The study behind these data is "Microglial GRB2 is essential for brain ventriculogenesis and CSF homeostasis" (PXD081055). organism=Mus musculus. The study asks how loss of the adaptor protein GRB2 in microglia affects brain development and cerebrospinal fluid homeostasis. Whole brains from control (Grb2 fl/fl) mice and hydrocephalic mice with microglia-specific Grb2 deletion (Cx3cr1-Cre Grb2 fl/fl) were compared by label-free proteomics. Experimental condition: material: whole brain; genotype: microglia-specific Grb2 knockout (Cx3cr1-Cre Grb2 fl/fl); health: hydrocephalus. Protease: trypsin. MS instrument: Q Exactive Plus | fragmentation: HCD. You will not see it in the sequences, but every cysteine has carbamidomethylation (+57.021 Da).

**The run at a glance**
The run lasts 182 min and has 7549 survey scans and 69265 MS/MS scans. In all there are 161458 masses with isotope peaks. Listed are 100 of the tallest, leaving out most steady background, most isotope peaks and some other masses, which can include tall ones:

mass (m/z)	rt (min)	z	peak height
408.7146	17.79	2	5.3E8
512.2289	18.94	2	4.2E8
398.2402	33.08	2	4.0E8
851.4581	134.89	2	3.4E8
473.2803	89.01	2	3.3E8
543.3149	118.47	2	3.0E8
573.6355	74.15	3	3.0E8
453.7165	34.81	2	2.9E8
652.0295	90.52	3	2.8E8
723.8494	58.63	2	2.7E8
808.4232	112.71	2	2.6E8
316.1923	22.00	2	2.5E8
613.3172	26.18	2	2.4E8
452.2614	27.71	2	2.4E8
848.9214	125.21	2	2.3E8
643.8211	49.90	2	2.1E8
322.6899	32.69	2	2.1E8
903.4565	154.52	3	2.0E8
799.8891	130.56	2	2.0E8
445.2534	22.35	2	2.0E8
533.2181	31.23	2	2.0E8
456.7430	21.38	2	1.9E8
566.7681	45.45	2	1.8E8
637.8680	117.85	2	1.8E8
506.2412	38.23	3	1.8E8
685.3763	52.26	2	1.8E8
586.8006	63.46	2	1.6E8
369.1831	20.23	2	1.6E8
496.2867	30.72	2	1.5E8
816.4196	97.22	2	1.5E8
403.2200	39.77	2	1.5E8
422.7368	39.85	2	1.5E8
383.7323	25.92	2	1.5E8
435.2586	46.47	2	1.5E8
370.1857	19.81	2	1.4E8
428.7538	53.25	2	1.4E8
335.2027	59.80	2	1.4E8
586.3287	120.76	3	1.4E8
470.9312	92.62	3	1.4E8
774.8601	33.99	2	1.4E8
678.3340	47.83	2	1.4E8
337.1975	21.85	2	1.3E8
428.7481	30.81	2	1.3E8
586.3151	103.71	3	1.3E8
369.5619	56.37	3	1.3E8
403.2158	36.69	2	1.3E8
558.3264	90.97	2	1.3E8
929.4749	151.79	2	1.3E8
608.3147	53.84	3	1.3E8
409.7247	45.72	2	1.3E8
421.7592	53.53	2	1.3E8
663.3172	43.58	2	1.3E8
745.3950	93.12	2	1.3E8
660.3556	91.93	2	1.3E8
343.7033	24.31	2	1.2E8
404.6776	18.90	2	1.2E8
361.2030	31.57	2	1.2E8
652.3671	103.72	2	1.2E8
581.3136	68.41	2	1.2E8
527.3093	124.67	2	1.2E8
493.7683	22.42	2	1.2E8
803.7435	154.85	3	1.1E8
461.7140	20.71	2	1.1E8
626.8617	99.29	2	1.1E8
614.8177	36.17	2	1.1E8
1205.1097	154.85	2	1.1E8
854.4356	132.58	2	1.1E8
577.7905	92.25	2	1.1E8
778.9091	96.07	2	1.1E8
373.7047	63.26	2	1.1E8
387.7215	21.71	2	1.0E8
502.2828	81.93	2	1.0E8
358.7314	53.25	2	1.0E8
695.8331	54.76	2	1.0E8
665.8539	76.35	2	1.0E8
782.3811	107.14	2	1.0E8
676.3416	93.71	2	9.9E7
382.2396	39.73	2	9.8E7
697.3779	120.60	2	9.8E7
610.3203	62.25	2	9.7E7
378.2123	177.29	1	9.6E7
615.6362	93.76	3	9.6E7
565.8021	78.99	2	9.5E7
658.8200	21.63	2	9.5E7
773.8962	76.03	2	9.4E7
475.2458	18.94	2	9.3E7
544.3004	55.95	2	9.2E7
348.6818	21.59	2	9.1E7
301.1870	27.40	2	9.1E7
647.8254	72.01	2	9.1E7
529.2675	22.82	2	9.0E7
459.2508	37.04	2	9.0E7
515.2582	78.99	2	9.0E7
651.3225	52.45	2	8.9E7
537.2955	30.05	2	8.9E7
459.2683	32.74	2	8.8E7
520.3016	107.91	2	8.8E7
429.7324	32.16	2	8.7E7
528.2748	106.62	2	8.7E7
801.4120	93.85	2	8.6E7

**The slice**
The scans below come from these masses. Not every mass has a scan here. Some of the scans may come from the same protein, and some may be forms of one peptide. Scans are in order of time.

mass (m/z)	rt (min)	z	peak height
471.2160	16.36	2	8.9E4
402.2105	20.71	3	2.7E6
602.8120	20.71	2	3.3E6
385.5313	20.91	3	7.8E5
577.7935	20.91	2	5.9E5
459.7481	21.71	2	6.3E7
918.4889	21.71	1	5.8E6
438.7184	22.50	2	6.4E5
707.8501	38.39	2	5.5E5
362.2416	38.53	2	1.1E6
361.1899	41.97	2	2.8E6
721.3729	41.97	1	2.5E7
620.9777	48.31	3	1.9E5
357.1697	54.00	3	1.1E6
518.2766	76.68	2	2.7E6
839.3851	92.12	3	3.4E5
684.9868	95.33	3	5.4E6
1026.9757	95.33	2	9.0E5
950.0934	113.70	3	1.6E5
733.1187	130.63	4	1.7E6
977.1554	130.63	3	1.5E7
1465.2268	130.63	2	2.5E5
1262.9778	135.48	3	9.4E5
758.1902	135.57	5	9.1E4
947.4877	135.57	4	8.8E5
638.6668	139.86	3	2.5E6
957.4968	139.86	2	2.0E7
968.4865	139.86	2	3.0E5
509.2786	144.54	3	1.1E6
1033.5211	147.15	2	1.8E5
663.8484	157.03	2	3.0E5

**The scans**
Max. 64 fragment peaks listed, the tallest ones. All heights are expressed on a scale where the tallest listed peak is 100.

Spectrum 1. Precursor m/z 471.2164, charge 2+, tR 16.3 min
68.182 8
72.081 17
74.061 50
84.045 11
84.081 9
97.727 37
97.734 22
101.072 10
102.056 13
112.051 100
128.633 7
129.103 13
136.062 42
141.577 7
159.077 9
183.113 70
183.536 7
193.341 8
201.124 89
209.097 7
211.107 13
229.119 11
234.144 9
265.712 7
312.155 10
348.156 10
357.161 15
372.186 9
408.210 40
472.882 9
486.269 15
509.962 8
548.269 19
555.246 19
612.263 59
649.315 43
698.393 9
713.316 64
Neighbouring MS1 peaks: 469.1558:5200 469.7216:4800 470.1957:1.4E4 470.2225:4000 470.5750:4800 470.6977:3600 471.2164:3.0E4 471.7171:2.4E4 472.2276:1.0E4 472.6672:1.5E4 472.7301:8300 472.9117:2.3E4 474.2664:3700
Peak assignments: [(234.144, "y2"), (408.210, "y4"), (555.246, "y5"), (612.263, "y6"), (713.316, "y7"), (357.161, "y7^2"), (229.119, "b2"), (129.103, "y1-H2O"), (548.269, "y6-CH4SO"), (649.315, "y7-CH4SO"), (348.156, "y7-H2O^2"), (211.107, "b2-H2O"), (312.155, "b3-H2O"), (102.056, "a1"), (201.124, "a2"), (159.077, "TG internal"), (72.081, "immonium V"), (74.061, "immonium T"), (84.045, "immonium E-H2O"), (84.081, "immonium K-NH3")]
Rank 1: EVTGM[Oxidation]SSSK, near certain

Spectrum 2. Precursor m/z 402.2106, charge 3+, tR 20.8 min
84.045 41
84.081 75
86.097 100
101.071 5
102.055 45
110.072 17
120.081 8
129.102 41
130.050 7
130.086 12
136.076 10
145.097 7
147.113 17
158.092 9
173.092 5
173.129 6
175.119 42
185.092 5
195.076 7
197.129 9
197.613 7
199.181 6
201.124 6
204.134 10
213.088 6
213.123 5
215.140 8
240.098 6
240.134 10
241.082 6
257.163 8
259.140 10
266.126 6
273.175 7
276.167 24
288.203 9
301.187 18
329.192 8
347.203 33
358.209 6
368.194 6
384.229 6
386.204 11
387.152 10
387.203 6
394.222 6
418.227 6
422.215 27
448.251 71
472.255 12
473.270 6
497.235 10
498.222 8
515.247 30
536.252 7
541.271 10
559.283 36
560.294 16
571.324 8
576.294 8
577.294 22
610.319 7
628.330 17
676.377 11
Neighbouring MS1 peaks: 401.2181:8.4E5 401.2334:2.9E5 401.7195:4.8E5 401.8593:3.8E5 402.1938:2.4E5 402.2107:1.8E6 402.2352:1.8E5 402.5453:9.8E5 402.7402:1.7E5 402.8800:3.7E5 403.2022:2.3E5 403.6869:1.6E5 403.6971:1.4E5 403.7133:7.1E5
Peak assignments: [(175.119, "y1"), (276.167, "y2"), (347.203, "y3"), (448.251, "y4"), (577.294, "y5"), (257.163, "b2"), (386.204, "b3"), (515.247, "b4"), (628.330, "b5"), (158.092, "y1-NH3"), (259.140, "y2-NH3"), (329.192, "y3-H2O"), (559.283, "y5-H2O"), (240.134, "b2-NH3"), (120.081, "b2-H2O^2"), (368.194, "b3-H2O"), (185.092, "b3-NH3^2"), (497.235, "b4-H2O"), (498.222, "b4-NH3"), (610.319, "b5-H2O"), (358.209, "a3"), (145.097, "TA-CO internal"), (173.092, "TA internal"), (387.152, "QEE internal"), (84.045, "immonium E-H2O"), (84.081, "immonium K-NH3"), (86.097, "immonium L/I"), (101.071, "immonium Q"), (102.055, "immonium E")]
Rank 1: KQEELETATR, near certain

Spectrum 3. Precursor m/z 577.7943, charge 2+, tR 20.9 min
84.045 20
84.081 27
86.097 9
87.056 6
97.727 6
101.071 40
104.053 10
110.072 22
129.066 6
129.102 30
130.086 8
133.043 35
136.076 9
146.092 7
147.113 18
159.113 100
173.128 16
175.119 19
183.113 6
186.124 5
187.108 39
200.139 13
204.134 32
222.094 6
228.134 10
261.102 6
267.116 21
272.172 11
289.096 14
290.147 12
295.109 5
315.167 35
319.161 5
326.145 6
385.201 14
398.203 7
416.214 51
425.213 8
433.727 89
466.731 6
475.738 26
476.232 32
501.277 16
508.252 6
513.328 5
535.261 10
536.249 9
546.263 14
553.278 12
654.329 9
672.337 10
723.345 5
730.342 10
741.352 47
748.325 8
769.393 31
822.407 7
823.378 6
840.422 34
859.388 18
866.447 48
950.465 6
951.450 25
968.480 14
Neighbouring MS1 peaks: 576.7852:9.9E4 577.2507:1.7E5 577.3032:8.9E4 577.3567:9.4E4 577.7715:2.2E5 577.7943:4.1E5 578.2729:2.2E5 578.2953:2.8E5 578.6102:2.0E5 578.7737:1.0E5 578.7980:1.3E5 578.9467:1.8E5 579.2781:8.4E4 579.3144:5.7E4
Peak assignments: [(147.113, "y1"), (204.134, "y2"), (319.161, "y3"), (416.214, "y4"), (553.278, "y5"), (741.352, "y7"), (840.422, "y8"), (968.480, "y9"), (187.108, "b2"), (315.167, "b3"), (951.450, "b9"), (476.232, "b9^2"), (129.102, "y1-H2O"), (130.086, "y1-NH3"), (186.124, "y2-H2O"), (398.203, "y4-H2O"), (535.261, "y5-H2O"), (536.249, "y5-NH3"), (723.345, "y7-H2O"), (822.407, "y8-H2O"), (950.465, "y9-H2O"), (475.738, "y9-H2O^2"), (159.113, "a2"), (200.139, "VQ-CO internal"), (228.134, "VQ internal"), (326.145, "STH internal"), (425.213, "VSTH internal"), (84.045, "immonium Q-NH3"), (84.081, "immonium K-NH3"), (101.071, "immonium Q"), (110.072, "immonium H")]
Rank 1: SVQVSTHPDGK, near certain

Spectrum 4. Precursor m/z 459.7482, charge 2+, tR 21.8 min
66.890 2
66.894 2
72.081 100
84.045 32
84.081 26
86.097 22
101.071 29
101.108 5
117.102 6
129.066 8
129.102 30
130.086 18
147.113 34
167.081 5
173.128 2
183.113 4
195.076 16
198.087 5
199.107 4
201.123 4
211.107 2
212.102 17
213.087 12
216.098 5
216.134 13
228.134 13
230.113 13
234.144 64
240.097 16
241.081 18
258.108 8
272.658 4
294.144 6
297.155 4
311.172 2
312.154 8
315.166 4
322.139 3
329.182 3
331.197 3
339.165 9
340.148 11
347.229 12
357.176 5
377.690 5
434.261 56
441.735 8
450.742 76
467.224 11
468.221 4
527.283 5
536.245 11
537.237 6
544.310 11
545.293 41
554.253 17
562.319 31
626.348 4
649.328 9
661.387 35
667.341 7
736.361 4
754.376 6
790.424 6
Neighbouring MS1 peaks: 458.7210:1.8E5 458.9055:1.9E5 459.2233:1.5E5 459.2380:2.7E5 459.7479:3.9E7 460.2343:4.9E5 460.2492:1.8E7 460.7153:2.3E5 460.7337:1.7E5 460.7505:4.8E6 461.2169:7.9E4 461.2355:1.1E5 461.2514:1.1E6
Peak assignments: [(147.113, "y1"), (234.144, "y2"), (347.229, "y3"), (434.261, "y4"), (562.319, "y5"), (661.387, "y6"), (331.197, "y6^2"), (790.424, "y7"), (258.108, "b2"), (357.176, "b3"), (129.102, "y1-H2O"), (130.086, "y1-NH3"), (216.134, "y2-H2O"), (544.310, "y5-H2O"), (545.293, "y5-NH3"), (272.658, "y5-H2O^2"), (240.097, "b2-H2O"), (241.081, "b2-NH3"), (339.165, "b3-H2O"), (340.148, "b3-NH3"), (467.224, "b4-H2O"), (554.253, "b5-H2O"), (667.341, "b6-H2O"), (754.376, "b7-H2O"), (101.071, "a1"), (230.113, "a2"), (329.182, "a3"), (450.742, "precursor-H2O^2"), (173.128, "SL-CO internal"), (183.113, "SL-H2O internal"), (198.087, "QS-H2O internal"), (201.123, "SL internal"), (216.098, "QS internal"), (228.134, "VQ internal"), (297.155, "VQS-H2O internal"), (315.166, "VQS internal"), (72.081, "immonium V"), (84.045, "immonium E-H2O"), (84.081, "immonium K-NH3"), (86.097, "immonium L/I"), (101.108, "immonium K")]
Rank 1: QEVQSLSK, near certain

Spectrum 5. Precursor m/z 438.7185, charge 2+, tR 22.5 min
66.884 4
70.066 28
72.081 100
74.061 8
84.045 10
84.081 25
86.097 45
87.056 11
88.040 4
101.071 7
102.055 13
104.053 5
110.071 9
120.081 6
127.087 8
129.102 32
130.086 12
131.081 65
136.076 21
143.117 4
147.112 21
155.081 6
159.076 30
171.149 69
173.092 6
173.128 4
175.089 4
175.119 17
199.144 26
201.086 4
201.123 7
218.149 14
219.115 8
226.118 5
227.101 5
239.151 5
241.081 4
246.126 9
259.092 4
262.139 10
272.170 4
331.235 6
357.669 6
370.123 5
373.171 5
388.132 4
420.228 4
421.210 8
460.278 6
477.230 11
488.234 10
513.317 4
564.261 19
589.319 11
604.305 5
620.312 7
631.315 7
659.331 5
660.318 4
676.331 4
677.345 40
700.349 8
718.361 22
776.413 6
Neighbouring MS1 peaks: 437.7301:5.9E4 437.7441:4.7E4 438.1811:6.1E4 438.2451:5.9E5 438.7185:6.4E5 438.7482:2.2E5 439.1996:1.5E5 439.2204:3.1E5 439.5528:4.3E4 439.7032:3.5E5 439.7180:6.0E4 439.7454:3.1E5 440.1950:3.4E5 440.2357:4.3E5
Peak assignments: [(147.112, "y1"), (218.149, "y2"), (331.235, "y3"), (460.278, "y4"), (589.319, "y5"), (718.361, "y6"), (159.076, "b2"), (129.102, "y1-H2O"), (130.086, "y1-NH3"), (201.123, "y2-NH3"), (700.349, "y6-H2O"), (131.081, "a2"), (370.123, "EEE-H2O internal"), (388.132, "EEE internal"), (84.045, "immonium E-H2O"), (84.081, "immonium K-NH3"), (86.097, "immonium L/I"), (102.055, "immonium E")]
Rank 1: SAEEELAK, near certain
Looks chimeric with: VVLSSQDK [z=2] - b2 199.144, y2 262.139, y4 477.230, y5 564.261, y6 677.345, y7 776.413

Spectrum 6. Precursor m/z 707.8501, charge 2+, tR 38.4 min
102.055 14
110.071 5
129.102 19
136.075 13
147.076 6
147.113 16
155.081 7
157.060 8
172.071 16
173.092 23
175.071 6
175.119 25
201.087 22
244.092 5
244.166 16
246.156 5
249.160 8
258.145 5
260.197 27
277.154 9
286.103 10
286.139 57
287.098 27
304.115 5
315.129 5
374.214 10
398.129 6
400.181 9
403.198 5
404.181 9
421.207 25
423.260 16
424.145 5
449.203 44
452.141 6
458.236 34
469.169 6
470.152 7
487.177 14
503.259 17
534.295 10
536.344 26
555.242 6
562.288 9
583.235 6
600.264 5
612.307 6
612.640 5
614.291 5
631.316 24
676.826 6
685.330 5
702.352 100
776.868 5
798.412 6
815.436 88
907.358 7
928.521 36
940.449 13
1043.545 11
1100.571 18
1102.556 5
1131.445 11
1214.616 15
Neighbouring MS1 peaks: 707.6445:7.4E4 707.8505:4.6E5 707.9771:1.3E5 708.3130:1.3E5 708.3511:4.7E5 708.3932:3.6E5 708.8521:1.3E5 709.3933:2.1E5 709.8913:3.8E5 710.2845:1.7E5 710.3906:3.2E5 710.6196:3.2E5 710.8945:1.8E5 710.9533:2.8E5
Peak assignments: [(175.119, "y1"), (246.156, "y2"), (374.214, "y3"), (503.259, "y4"), (631.316, "y5"), (702.352, "y6"), (815.436, "y7"), (928.521, "y8"), (1043.545, "y9"), (1100.571, "y10"), (1214.616, "y11"), (201.087, "b2"), (315.129, "b3"), (487.177, "b5"), (600.264, "b6"), (614.291, "y5-NH3"), (685.330, "y6-NH3"), (798.412, "y7-NH3"), (469.169, "b5-H2O"), (470.152, "b5-NH3"), (583.235, "b6-NH3"), (173.092, "a2"), (172.071, "NG internal"), (244.092, "EN internal"), (286.139, "GDI internal"), (287.098, "NGD internal"), (400.181, "NGDI internal"), (102.055, "immonium E")]
Rank 1: AENGDIIAQEQAR, near certain

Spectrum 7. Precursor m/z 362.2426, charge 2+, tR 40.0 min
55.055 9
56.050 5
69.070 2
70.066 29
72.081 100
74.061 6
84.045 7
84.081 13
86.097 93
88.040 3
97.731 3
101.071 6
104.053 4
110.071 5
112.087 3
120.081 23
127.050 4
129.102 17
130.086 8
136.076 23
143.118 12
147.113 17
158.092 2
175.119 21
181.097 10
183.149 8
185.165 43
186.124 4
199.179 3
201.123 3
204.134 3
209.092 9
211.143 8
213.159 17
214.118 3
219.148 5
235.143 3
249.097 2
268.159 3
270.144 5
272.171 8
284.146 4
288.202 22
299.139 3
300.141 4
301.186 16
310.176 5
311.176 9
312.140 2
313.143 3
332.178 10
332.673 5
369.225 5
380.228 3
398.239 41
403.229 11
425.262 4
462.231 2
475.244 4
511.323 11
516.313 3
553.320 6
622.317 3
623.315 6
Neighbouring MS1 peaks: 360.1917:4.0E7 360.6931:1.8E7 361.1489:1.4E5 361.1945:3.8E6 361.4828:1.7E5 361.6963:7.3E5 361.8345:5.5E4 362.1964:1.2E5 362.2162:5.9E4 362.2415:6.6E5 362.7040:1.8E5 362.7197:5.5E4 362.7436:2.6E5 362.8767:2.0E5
Peak assignments: [(147.113, "y1"), (204.134, "y2"), (301.186, "y3"), (398.239, "y4"), (511.323, "y5"), (213.159, "b2"), (129.102, "y1-H2O"), (130.086, "y1-NH3"), (186.124, "y2-H2O"), (380.228, "y4-H2O"), (185.165, "a2"), (183.149, "LP-CO internal"), (211.143, "LP internal"), (70.066, "immonium P"), (72.081, "immonium V"), (84.081, "immonium K-NH3"), (86.097, "immonium L/I")]
Rank 1: VILPPGK, near certain

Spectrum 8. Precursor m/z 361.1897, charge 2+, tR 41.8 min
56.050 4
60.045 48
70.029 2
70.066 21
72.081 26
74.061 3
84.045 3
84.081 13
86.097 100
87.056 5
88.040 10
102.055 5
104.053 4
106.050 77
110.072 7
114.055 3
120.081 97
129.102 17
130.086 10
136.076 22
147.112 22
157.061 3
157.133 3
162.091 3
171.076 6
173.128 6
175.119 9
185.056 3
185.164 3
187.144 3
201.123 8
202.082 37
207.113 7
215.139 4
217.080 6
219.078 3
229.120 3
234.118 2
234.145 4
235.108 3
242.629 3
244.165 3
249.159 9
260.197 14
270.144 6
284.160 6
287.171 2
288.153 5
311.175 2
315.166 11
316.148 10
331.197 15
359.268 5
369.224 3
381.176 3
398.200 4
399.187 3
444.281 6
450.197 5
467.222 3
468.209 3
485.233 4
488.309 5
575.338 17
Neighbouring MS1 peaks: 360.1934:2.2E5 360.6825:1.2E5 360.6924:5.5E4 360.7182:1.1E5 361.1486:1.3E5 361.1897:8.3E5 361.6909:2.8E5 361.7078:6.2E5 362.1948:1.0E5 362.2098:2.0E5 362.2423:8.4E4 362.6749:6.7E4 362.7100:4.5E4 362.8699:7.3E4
Peak assignments: [(106.050, "y1"), (202.082, "b2"), (315.166, "b3"), (88.040, "y1-H2O"), (201.123, "y2-H2O"), (288.153, "y3-H2O"), (185.056, "b2-NH3"), (398.200, "b4-H2O"), (399.187, "b4-NH3"), (485.233, "b5-H2O"), (60.045, "a1"), (287.171, "a3"), (187.144, "IT-CO internal"), (215.139, "IT internal"), (74.061, "immonium T"), (86.097, "immonium L/I"), (87.056, "immonium N")]
Rank 1: SNITSLS, very likely

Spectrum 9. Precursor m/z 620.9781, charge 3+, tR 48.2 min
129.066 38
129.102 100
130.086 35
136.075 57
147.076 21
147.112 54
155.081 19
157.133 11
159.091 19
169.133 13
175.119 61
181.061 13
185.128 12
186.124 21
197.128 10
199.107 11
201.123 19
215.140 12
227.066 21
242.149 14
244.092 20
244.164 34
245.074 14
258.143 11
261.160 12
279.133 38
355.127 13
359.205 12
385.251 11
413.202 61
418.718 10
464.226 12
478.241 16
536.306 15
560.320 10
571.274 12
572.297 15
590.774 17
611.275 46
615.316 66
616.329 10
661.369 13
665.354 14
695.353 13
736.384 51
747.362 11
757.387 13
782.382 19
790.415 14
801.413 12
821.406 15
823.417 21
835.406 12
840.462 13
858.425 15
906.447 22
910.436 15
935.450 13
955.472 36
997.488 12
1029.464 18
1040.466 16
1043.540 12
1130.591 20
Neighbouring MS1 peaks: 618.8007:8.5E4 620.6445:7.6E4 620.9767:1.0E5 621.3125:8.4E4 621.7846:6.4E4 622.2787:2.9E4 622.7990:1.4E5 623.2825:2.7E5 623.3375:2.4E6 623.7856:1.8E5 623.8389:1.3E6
Peak assignments: [(175.119, "y1"), (359.205, "y3"), (615.316, "y6"), (801.413, "y7"), (858.425, "y8"), (955.472, "y9"), (478.241, "y9^2"), (129.066, "b2"), (835.406, "b9"), (906.447, "b10"), (159.091, "immonium W")]
Rank 1: GAVEAAHQAAPGWGAQSPR, very likely
Looks chimeric with: EDSSSAEFLEK [z=2] - y1 147.112, y4 536.306, y5 665.354, y6 736.384, y7 823.417, y9 997.488

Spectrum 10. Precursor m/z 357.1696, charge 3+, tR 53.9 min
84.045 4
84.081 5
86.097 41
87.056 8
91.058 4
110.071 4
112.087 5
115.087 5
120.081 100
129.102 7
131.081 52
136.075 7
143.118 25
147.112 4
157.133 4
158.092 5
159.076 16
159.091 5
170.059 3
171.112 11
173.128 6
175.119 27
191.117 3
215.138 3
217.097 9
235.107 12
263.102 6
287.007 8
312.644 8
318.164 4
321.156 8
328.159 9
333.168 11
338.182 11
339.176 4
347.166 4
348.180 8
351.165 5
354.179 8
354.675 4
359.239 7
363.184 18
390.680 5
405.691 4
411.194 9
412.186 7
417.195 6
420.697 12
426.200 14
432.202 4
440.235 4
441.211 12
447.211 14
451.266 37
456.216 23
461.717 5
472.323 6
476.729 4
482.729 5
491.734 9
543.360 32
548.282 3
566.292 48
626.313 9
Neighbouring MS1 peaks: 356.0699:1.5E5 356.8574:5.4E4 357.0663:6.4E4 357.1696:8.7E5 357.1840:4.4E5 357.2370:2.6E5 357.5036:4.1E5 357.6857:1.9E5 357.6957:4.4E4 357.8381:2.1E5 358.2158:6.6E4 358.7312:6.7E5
Peak assignments: no ion series assigned
Rank 1: none found

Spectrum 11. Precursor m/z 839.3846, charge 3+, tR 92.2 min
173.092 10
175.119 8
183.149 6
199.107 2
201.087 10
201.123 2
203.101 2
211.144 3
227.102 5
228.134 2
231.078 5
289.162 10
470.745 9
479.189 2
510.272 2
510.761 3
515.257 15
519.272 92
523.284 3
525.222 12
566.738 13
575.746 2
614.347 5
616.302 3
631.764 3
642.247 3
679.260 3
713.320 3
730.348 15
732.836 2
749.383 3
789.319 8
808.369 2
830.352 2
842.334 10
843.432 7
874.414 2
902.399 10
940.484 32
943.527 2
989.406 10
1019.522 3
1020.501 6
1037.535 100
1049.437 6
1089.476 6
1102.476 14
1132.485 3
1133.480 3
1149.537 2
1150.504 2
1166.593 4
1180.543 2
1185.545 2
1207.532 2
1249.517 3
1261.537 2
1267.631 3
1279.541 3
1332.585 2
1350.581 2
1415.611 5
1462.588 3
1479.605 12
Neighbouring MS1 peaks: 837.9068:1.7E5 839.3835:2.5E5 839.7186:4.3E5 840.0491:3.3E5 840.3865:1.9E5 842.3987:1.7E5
Peak assignments: [(175.119, "y1"), (289.162, "y2"), (515.257, "y4"), (616.302, "y5"), (730.348, "y6"), (843.432, "y7"), (940.484, "y8"), (470.745, "y8^2"), (1037.535, "y9"), (519.272, "y9^2"), (1267.631, "y11"), (201.087, "b2"), (842.334, "b7"), (989.406, "b8"), (1102.476, "b9"), (1249.517, "b10"), (1479.605, "b12"), (713.320, "y6-NH3"), (1019.522, "y9-H2O"), (1020.501, "y9-NH3"), (510.272, "y9-H2O^2"), (510.761, "y9-NH3^2"), (1415.611, "b12-CH4SO"), (173.092, "a2"), (183.149, "PL-CO internal"), (199.107, "TP internal"), (211.144, "PL internal"), (227.102, "EP internal"), (228.134, "LN internal"), (479.189, "PEDH internal"), (523.284, "PPLNT internal"), (642.247, "PEDHY internal"), (789.319, "PEDHYF internal")]
Rank 1: AEPEDHYFLM[Oxidation]TEPPLNTPENR, near certain

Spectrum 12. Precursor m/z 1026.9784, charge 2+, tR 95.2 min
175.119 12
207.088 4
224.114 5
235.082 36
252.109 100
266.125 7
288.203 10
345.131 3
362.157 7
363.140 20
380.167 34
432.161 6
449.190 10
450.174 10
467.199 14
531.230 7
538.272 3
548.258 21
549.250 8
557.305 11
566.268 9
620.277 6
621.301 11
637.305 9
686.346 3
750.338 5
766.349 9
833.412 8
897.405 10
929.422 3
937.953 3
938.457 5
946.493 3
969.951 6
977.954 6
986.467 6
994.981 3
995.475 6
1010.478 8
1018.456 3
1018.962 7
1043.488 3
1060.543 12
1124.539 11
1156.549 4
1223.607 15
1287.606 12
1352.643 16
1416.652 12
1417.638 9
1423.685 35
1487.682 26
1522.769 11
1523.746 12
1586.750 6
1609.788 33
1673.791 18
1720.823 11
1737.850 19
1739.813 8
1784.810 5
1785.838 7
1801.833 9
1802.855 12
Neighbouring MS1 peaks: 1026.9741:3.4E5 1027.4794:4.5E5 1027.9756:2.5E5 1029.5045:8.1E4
Peak assignments: [(175.119, "y1"), (288.203, "y2"), (621.301, "y5"), (750.338, "y6"), (897.405, "y7"), (1124.539, "y9"), (1287.606, "y10"), (1416.652, "y11"), (1487.682, "y12"), (1586.750, "y13"), (1673.791, "y14"), (1801.833, "y15"), (969.951, "y16^2"), (252.109, "b2"), (380.167, "b3"), (467.199, "b4"), (566.268, "b5"), (637.305, "b6"), (766.349, "b7"), (929.422, "b8"), (1156.549, "b10"), (557.305, "y5-CH4SO"), (686.346, "y6-CH4SO"), (833.412, "y7-CH4SO"), (946.493, "y8-CH4SO"), (1060.543, "y9-CH4SO"), (1223.607, "y10-CH4SO"), (1352.643, "y11-CH4SO"), (1423.685, "y12-CH4SO"), (1609.788, "y14-CH4SO"), (1737.850, "y15-CH4SO"), (1784.810, "y15-NH3"), (937.953, "y16-CH4SO^2"), (235.082, "b2-NH3"), (362.157, "b3-H2O"), (363.140, "b3-NH3"), (449.190, "b4-H2O"), (450.174, "b4-NH3"), (548.258, "b5-H2O"), (620.277, "b6-NH3"), (224.114, "a2"), (538.272, "a5"), (994.981, "precursor-CH4SO^2"), (1018.456, "precursor-NH3^2"), (266.125, "HQ internal"), (938.457, "y16-CH4SO^2 iso1"), (995.475, "precursor-CH4SO^2 iso1")]
Rank 1: NHQSVAEYNIFEGM[Oxidation]ELR, near certain

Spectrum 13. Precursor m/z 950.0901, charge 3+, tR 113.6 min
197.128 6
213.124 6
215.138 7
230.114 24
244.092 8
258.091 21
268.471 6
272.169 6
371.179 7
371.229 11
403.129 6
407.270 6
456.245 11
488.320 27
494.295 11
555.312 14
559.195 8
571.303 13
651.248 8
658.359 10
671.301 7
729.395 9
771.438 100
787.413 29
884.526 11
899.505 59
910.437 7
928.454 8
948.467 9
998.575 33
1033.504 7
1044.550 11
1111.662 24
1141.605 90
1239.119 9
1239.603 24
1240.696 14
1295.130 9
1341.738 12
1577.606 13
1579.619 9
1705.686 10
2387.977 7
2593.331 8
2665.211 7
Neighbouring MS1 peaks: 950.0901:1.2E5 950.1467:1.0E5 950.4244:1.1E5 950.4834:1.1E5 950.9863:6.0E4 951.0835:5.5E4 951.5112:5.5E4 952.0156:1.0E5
Peak assignments: no ion series assigned
Rank 1: no confident match
A peptide near this m/z would explain some peaks: NEEDATELVGLAQAVNAR [z=2] - b2 244.092, y6 658.359, y7 729.395, y9 899.505, y10 998.575, y11 1111.662, y12 1240.696

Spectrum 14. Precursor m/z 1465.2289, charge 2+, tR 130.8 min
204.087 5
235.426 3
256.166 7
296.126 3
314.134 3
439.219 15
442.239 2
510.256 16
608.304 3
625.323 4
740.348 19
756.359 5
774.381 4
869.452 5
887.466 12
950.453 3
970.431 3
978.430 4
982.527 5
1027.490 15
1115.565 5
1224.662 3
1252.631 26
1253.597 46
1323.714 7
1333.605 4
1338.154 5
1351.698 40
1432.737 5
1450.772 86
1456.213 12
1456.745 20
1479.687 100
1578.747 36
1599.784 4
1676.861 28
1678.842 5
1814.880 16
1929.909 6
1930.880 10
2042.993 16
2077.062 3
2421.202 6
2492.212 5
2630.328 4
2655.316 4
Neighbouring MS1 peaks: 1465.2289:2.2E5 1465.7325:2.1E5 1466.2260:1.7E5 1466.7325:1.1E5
Peak assignments: [(439.219, "y3"), (510.256, "y4"), (740.348, "y6"), (1027.490, "y9"), (1253.597, "y11"), (1479.687, "y13"), (1578.747, "y14"), (1814.880, "y16"), (1929.909, "y17"), (2042.993, "y18"), (256.166, "b3"), (774.381, "b9"), (887.466, "b10"), (1252.631, "b13"), (1351.698, "b14"), (1450.772, "b15"), (1676.861, "b17"), (869.452, "b10-H2O"), (1323.714, "a14"), (1456.213, "precursor-H2O^2"), (296.126, "PES-H2O internal"), (314.134, "PES internal")]
Rank 1: AALAGGTTMIIDHVVPEPESSLTEAYEK, near certain

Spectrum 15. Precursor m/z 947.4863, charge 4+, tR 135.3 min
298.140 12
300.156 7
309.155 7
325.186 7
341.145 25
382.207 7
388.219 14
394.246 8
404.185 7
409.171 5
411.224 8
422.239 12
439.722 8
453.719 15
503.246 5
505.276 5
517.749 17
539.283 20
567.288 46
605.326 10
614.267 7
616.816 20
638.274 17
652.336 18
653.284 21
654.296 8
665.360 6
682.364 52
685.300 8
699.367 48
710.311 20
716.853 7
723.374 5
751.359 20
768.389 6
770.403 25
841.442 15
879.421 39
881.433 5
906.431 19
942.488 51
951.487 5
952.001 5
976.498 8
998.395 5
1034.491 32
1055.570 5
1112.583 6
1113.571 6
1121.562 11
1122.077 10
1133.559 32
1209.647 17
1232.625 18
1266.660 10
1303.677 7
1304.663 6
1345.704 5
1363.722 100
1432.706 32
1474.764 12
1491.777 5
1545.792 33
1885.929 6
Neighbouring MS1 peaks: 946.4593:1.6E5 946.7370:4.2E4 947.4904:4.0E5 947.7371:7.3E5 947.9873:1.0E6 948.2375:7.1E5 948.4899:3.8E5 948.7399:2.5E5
Peak assignments: [(388.219, "y4"), (503.246, "y5"), (699.367, "y7"), (770.403, "y8"), (841.442, "y9"), (942.488, "y10"), (1055.570, "y11"), (1209.647, "y13"), (605.326, "y13^2"), (1266.660, "y14"), (1363.722, "y15"), (682.364, "y15^2"), (1491.777, "y16"), (1121.562, "y23^2"), (653.284, "b6"), (710.311, "b7"), (404.185, "b8^2"), (906.431, "b9"), (453.719, "b9^2"), (1034.491, "b10"), (517.749, "b10^2"), (1133.559, "b11"), (567.288, "b11^2"), (1232.625, "b12"), (616.816, "b12^2"), (652.336, "b13^2"), (1432.706, "b14"), (716.853, "b14^2"), (1545.792, "b15"), (1885.929, "b18"), (1345.704, "y15-H2O"), (1474.764, "y16-NH3"), (298.140, "PEA internal"), (300.156, "EGL internal"), (309.155, "PGPG internal"), (325.186, "PVQ internal"), (341.145, "PDQ internal"), (382.207, "GPVQ internal"), (411.224, "AEIP internal"), (422.239, "PGPGI internal"), (539.283, "PEALQ internal"), (638.274, "PDQPEA internal")]
Rank 1: HSEEGLGPVQVVAEIPDQPEALQPGPGITAAPVDSGPK, near certain

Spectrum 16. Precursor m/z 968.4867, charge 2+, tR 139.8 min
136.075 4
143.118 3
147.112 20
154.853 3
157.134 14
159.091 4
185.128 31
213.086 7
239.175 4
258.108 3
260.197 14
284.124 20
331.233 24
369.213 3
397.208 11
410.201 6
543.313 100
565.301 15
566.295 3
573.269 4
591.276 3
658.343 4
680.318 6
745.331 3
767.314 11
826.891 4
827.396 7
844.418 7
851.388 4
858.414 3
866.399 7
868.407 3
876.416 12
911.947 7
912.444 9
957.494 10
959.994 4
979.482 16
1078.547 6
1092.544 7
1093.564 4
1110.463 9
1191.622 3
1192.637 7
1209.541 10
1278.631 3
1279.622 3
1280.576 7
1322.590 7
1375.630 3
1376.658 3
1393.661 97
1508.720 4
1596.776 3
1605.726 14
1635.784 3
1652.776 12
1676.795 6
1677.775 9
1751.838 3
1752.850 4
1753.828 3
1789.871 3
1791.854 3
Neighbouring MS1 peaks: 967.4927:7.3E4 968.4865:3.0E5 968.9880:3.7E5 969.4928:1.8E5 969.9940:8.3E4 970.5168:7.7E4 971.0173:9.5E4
Peak assignments: no ion series assigned
Rank 1: no confident match

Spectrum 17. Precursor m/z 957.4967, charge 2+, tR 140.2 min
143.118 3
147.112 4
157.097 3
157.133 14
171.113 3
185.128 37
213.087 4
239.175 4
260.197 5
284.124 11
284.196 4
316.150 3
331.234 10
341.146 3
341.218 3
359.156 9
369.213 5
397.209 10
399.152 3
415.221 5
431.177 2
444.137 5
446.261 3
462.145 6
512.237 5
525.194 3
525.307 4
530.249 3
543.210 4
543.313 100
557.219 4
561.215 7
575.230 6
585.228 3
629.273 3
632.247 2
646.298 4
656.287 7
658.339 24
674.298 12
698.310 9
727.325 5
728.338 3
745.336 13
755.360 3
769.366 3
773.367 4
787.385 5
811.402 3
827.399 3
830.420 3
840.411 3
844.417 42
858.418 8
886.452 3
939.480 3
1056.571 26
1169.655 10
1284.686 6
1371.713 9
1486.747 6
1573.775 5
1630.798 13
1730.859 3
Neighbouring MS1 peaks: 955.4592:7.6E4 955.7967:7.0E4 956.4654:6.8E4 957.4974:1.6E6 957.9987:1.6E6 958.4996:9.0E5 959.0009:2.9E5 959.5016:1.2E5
Peak assignments: [(147.112, "y1"), (260.197, "y2"), (331.234, "y3"), (446.261, "y4"), (543.313, "y5"), (658.339, "y6"), (844.417, "y7"), (1056.571, "y9"), (1169.655, "y10"), (1284.686, "y11"), (1371.713, "y12"), (1486.747, "y13"), (1573.775, "y14"), (787.385, "y14^2"), (1630.798, "y15"), (185.128, "b2"), (284.196, "b3"), (341.218, "b4"), (745.336, "b8"), (858.418, "b9"), (525.307, "y5-H2O"), (827.399, "y7-NH3"), (727.325, "b8-H2O"), (840.411, "b9-H2O"), (939.480, "b10-H2O"), (157.133, "a2"), (830.420, "a9"), (143.118, "AV-CO internal"), (157.097, "VG internal"), (171.113, "AV internal"), (213.087, "DP internal"), (284.124, "PDA internal"), (316.150, "SDL internal"), (359.156, "VGSD internal"), (397.209, "PDAL internal"), (399.152, "DPDA internal"), (415.221, "SDLV internal"), (431.177, "DSDL internal")]
Rank 1: IAVGSDSDLVIWDPDALK, near certain

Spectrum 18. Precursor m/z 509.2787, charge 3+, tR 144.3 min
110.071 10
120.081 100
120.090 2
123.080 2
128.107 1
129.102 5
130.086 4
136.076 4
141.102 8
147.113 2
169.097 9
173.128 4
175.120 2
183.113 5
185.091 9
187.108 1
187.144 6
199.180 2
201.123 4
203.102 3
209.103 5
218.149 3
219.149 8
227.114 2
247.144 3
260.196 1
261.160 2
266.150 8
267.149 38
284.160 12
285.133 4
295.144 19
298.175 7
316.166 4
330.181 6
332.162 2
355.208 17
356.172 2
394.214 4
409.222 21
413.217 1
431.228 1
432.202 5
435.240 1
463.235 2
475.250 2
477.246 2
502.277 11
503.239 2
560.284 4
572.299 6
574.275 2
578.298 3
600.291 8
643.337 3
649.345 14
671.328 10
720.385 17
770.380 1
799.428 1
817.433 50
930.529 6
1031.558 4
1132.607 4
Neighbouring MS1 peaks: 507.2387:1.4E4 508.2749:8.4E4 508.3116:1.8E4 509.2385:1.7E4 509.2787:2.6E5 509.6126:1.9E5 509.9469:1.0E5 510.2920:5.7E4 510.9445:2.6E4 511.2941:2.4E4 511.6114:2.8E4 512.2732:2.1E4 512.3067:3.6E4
Peak assignments: [(147.113, "y1"), (218.149, "y2"), (355.208, "y3"), (502.277, "y4"), (649.345, "y5"), (720.385, "y6"), (817.433, "y7"), (409.222, "y7^2"), (930.529, "y8"), (1031.558, "y9"), (1132.607, "y10"), (295.144, "b2"), (394.214, "b3"), (129.102, "y1-H2O"), (130.086, "y1-NH3"), (201.123, "y2-NH3"), (477.246, "b4-H2O"), (578.298, "b5-H2O"), (267.149, "a2"), (141.102, "PA-CO internal"), (169.097, "PA internal"), (185.091, "TT-H2O internal"), (203.102, "TT internal"), (209.103, "HA internal"), (219.149, "FV-CO internal"), (247.144, "FV internal"), (285.133, "FH internal"), (316.166, "PAF internal"), (356.172, "FHA internal"), (432.202, "FFH internal"), (463.235, "PAFF internal"), (503.239, "AFFH internal"), (600.291, "PAFFH internal"), (671.328, "PAFFHA internal"), (110.071, "immonium H"), (120.081, "immonium F")]
Rank 1: FFVTTLPAFFHAK, near certain

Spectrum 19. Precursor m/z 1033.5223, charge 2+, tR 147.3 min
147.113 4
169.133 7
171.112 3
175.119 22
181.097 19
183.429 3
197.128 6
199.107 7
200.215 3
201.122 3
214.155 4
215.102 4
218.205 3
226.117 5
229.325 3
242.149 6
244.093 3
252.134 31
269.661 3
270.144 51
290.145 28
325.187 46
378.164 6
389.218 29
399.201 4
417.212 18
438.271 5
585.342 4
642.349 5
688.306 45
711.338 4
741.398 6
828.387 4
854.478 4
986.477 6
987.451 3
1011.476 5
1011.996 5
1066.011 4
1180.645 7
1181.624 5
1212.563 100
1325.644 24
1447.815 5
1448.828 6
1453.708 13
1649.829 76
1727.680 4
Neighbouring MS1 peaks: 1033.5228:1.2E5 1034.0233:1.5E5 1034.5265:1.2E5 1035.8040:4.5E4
Peak assignments: [(175.119, "y1"), (290.145, "y2"), (688.306, "y5"), (986.477, "y8"), (1212.563, "y10"), (1325.644, "y11"), (1453.708, "y12"), (1649.829, "y14"), (199.107, "b2"), (270.144, "b3"), (417.212, "b4"), (741.398, "b7"), (854.478, "b8"), (181.097, "b2-H2O"), (252.134, "b3-H2O"), (399.201, "b4-H2O"), (171.112, "a2"), (242.149, "a3"), (389.218, "a4"), (169.133, "PV-CO internal"), (197.128, "PV internal"), (244.093, "EN internal"), (325.187, "PVQ internal"), (438.271, "PVQL internal")]
Rank 1: PTAFPVQLPENALPWDDR, near certain

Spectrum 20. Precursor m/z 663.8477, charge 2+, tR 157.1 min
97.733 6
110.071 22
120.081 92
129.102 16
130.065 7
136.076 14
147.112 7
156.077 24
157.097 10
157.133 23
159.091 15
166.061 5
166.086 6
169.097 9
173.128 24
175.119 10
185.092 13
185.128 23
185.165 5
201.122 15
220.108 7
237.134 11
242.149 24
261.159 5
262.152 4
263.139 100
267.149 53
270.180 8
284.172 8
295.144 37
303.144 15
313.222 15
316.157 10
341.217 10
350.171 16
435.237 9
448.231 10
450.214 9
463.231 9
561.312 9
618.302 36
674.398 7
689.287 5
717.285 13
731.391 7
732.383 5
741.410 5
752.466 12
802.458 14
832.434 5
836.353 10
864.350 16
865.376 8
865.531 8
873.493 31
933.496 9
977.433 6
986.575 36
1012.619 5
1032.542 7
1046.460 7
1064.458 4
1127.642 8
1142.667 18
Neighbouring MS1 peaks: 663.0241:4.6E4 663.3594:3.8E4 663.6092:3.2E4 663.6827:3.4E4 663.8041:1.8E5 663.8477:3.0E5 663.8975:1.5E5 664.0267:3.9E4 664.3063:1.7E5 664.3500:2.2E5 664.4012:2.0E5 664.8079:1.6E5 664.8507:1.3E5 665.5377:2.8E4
Compared with scan 18, this peptide measures about 199.13 Da lighter. The peaks in common include scan 18's b2. Shifted by that mass: scan 18's y3 to 156.077 (y1 here), y4 to 303.144 (y2 here), y5 to 450.214 (y3 here), y7 to 618.302 (y5 here), y8 to 731.391 (y6 here).
Peak assignments: [(156.077, "y1"), (303.144, "y2"), (450.214, "y3"), (618.302, "y5"), (731.391, "y6"), (832.434, "y7"), (1032.542, "y9"), (295.144, "b2"), (267.149, "a2"), (463.231, "PAFF internal"), (110.071, "immonium H"), (120.081, "immonium F")]
Rank 1: FFVTTLPAFFH, near certain

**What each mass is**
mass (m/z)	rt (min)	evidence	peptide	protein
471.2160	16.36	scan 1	EVTGM[Oxidation]SSSK	Eif2b4
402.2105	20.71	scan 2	KQEELETATR	Gpd2
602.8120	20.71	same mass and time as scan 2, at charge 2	KQEELETATR	Gpd2
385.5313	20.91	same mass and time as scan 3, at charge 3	SVQVSTHPDGK	Elp1
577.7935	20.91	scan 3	SVQVSTHPDGK	Elp1
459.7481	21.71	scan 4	QEVQSLSK	Dpysl3
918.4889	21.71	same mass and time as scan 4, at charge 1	QEVQSLSK	Dpysl3
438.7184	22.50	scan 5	SAEEELAK	Matk
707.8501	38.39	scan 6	AENGDIIAQEQAR	Dpysl3
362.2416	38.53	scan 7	VILPPGK	Tufm
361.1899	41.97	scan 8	SNITSLS	Dpysl3 (or a close relative)
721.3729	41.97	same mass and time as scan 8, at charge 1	SNITSLS	Dpysl3 (or a close relative)
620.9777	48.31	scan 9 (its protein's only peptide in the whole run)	GAVEAAHQAAPGWGAQSPR	Aldh16a1 (rests on one peptide)
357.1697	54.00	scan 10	unknown	-
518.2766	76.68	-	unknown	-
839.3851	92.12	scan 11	AEPEDHYFLM[Oxidation]TEPPLNTPENR	Actr3b
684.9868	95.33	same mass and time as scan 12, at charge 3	NHQSVAEYNIFEGM[Oxidation]ELR	Dpysl3
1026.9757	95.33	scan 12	NHQSVAEYNIFEGM[Oxidation]ELR	Dpysl3
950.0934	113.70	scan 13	unknown	-
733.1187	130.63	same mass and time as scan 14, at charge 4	AALAGGTTMIIDHVVPEPESSLTEAYEK	Dpysl3
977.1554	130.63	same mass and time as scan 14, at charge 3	AALAGGTTMIIDHVVPEPESSLTEAYEK	Dpysl3
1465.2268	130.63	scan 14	AALAGGTTMIIDHVVPEPESSLTEAYEK	Dpysl3
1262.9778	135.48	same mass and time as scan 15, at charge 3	HSEEGLGPVQVVAEIPDQPEALQPGPGITAAPVDSGPK	Prrt2
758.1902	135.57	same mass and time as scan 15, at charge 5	HSEEGLGPVQVVAEIPDQPEALQPGPGITAAPVDSGPK	Prrt2
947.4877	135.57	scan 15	HSEEGLGPVQVVAEIPDQPEALQPGPGITAAPVDSGPK	Prrt2
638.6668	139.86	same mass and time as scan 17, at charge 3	IAVGSDSDLVIWDPDALK	Dpysl3
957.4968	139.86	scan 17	IAVGSDSDLVIWDPDALK	Dpysl3
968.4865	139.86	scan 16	unknown	-
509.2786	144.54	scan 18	FFVTTLPAFFHAK	Tmx4
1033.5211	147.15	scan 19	PTAFPVQLPENALPWDDR	Elp1
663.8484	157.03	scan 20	FFVTTLPAFFH	Tmx4

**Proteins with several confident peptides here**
- Scans 3 and 19: 2 peptides of Elongator complex protein 1 (Elp1, Q7TT37). These scans cover residues 177-194 and 805-815 of its 1333 residues.
- Scans 4, 6, 8, 12, 14 and 17: 6 peptides of Dihydropyrimidinase-related protein 3 (Dpysl3, Q62188). These scans cover residues 95-122, 150-157, 199-211, 401-418, 424-440 and 564-570 of its 570 residues. 1 of the peptides could also come from a close relative.
- Scans 18 and 20: 2 peptides of Thioredoxin-related transmembrane protein 4 (Tmx4, Q8C0L0). These scans cover residues 99-111 of its 335 residues.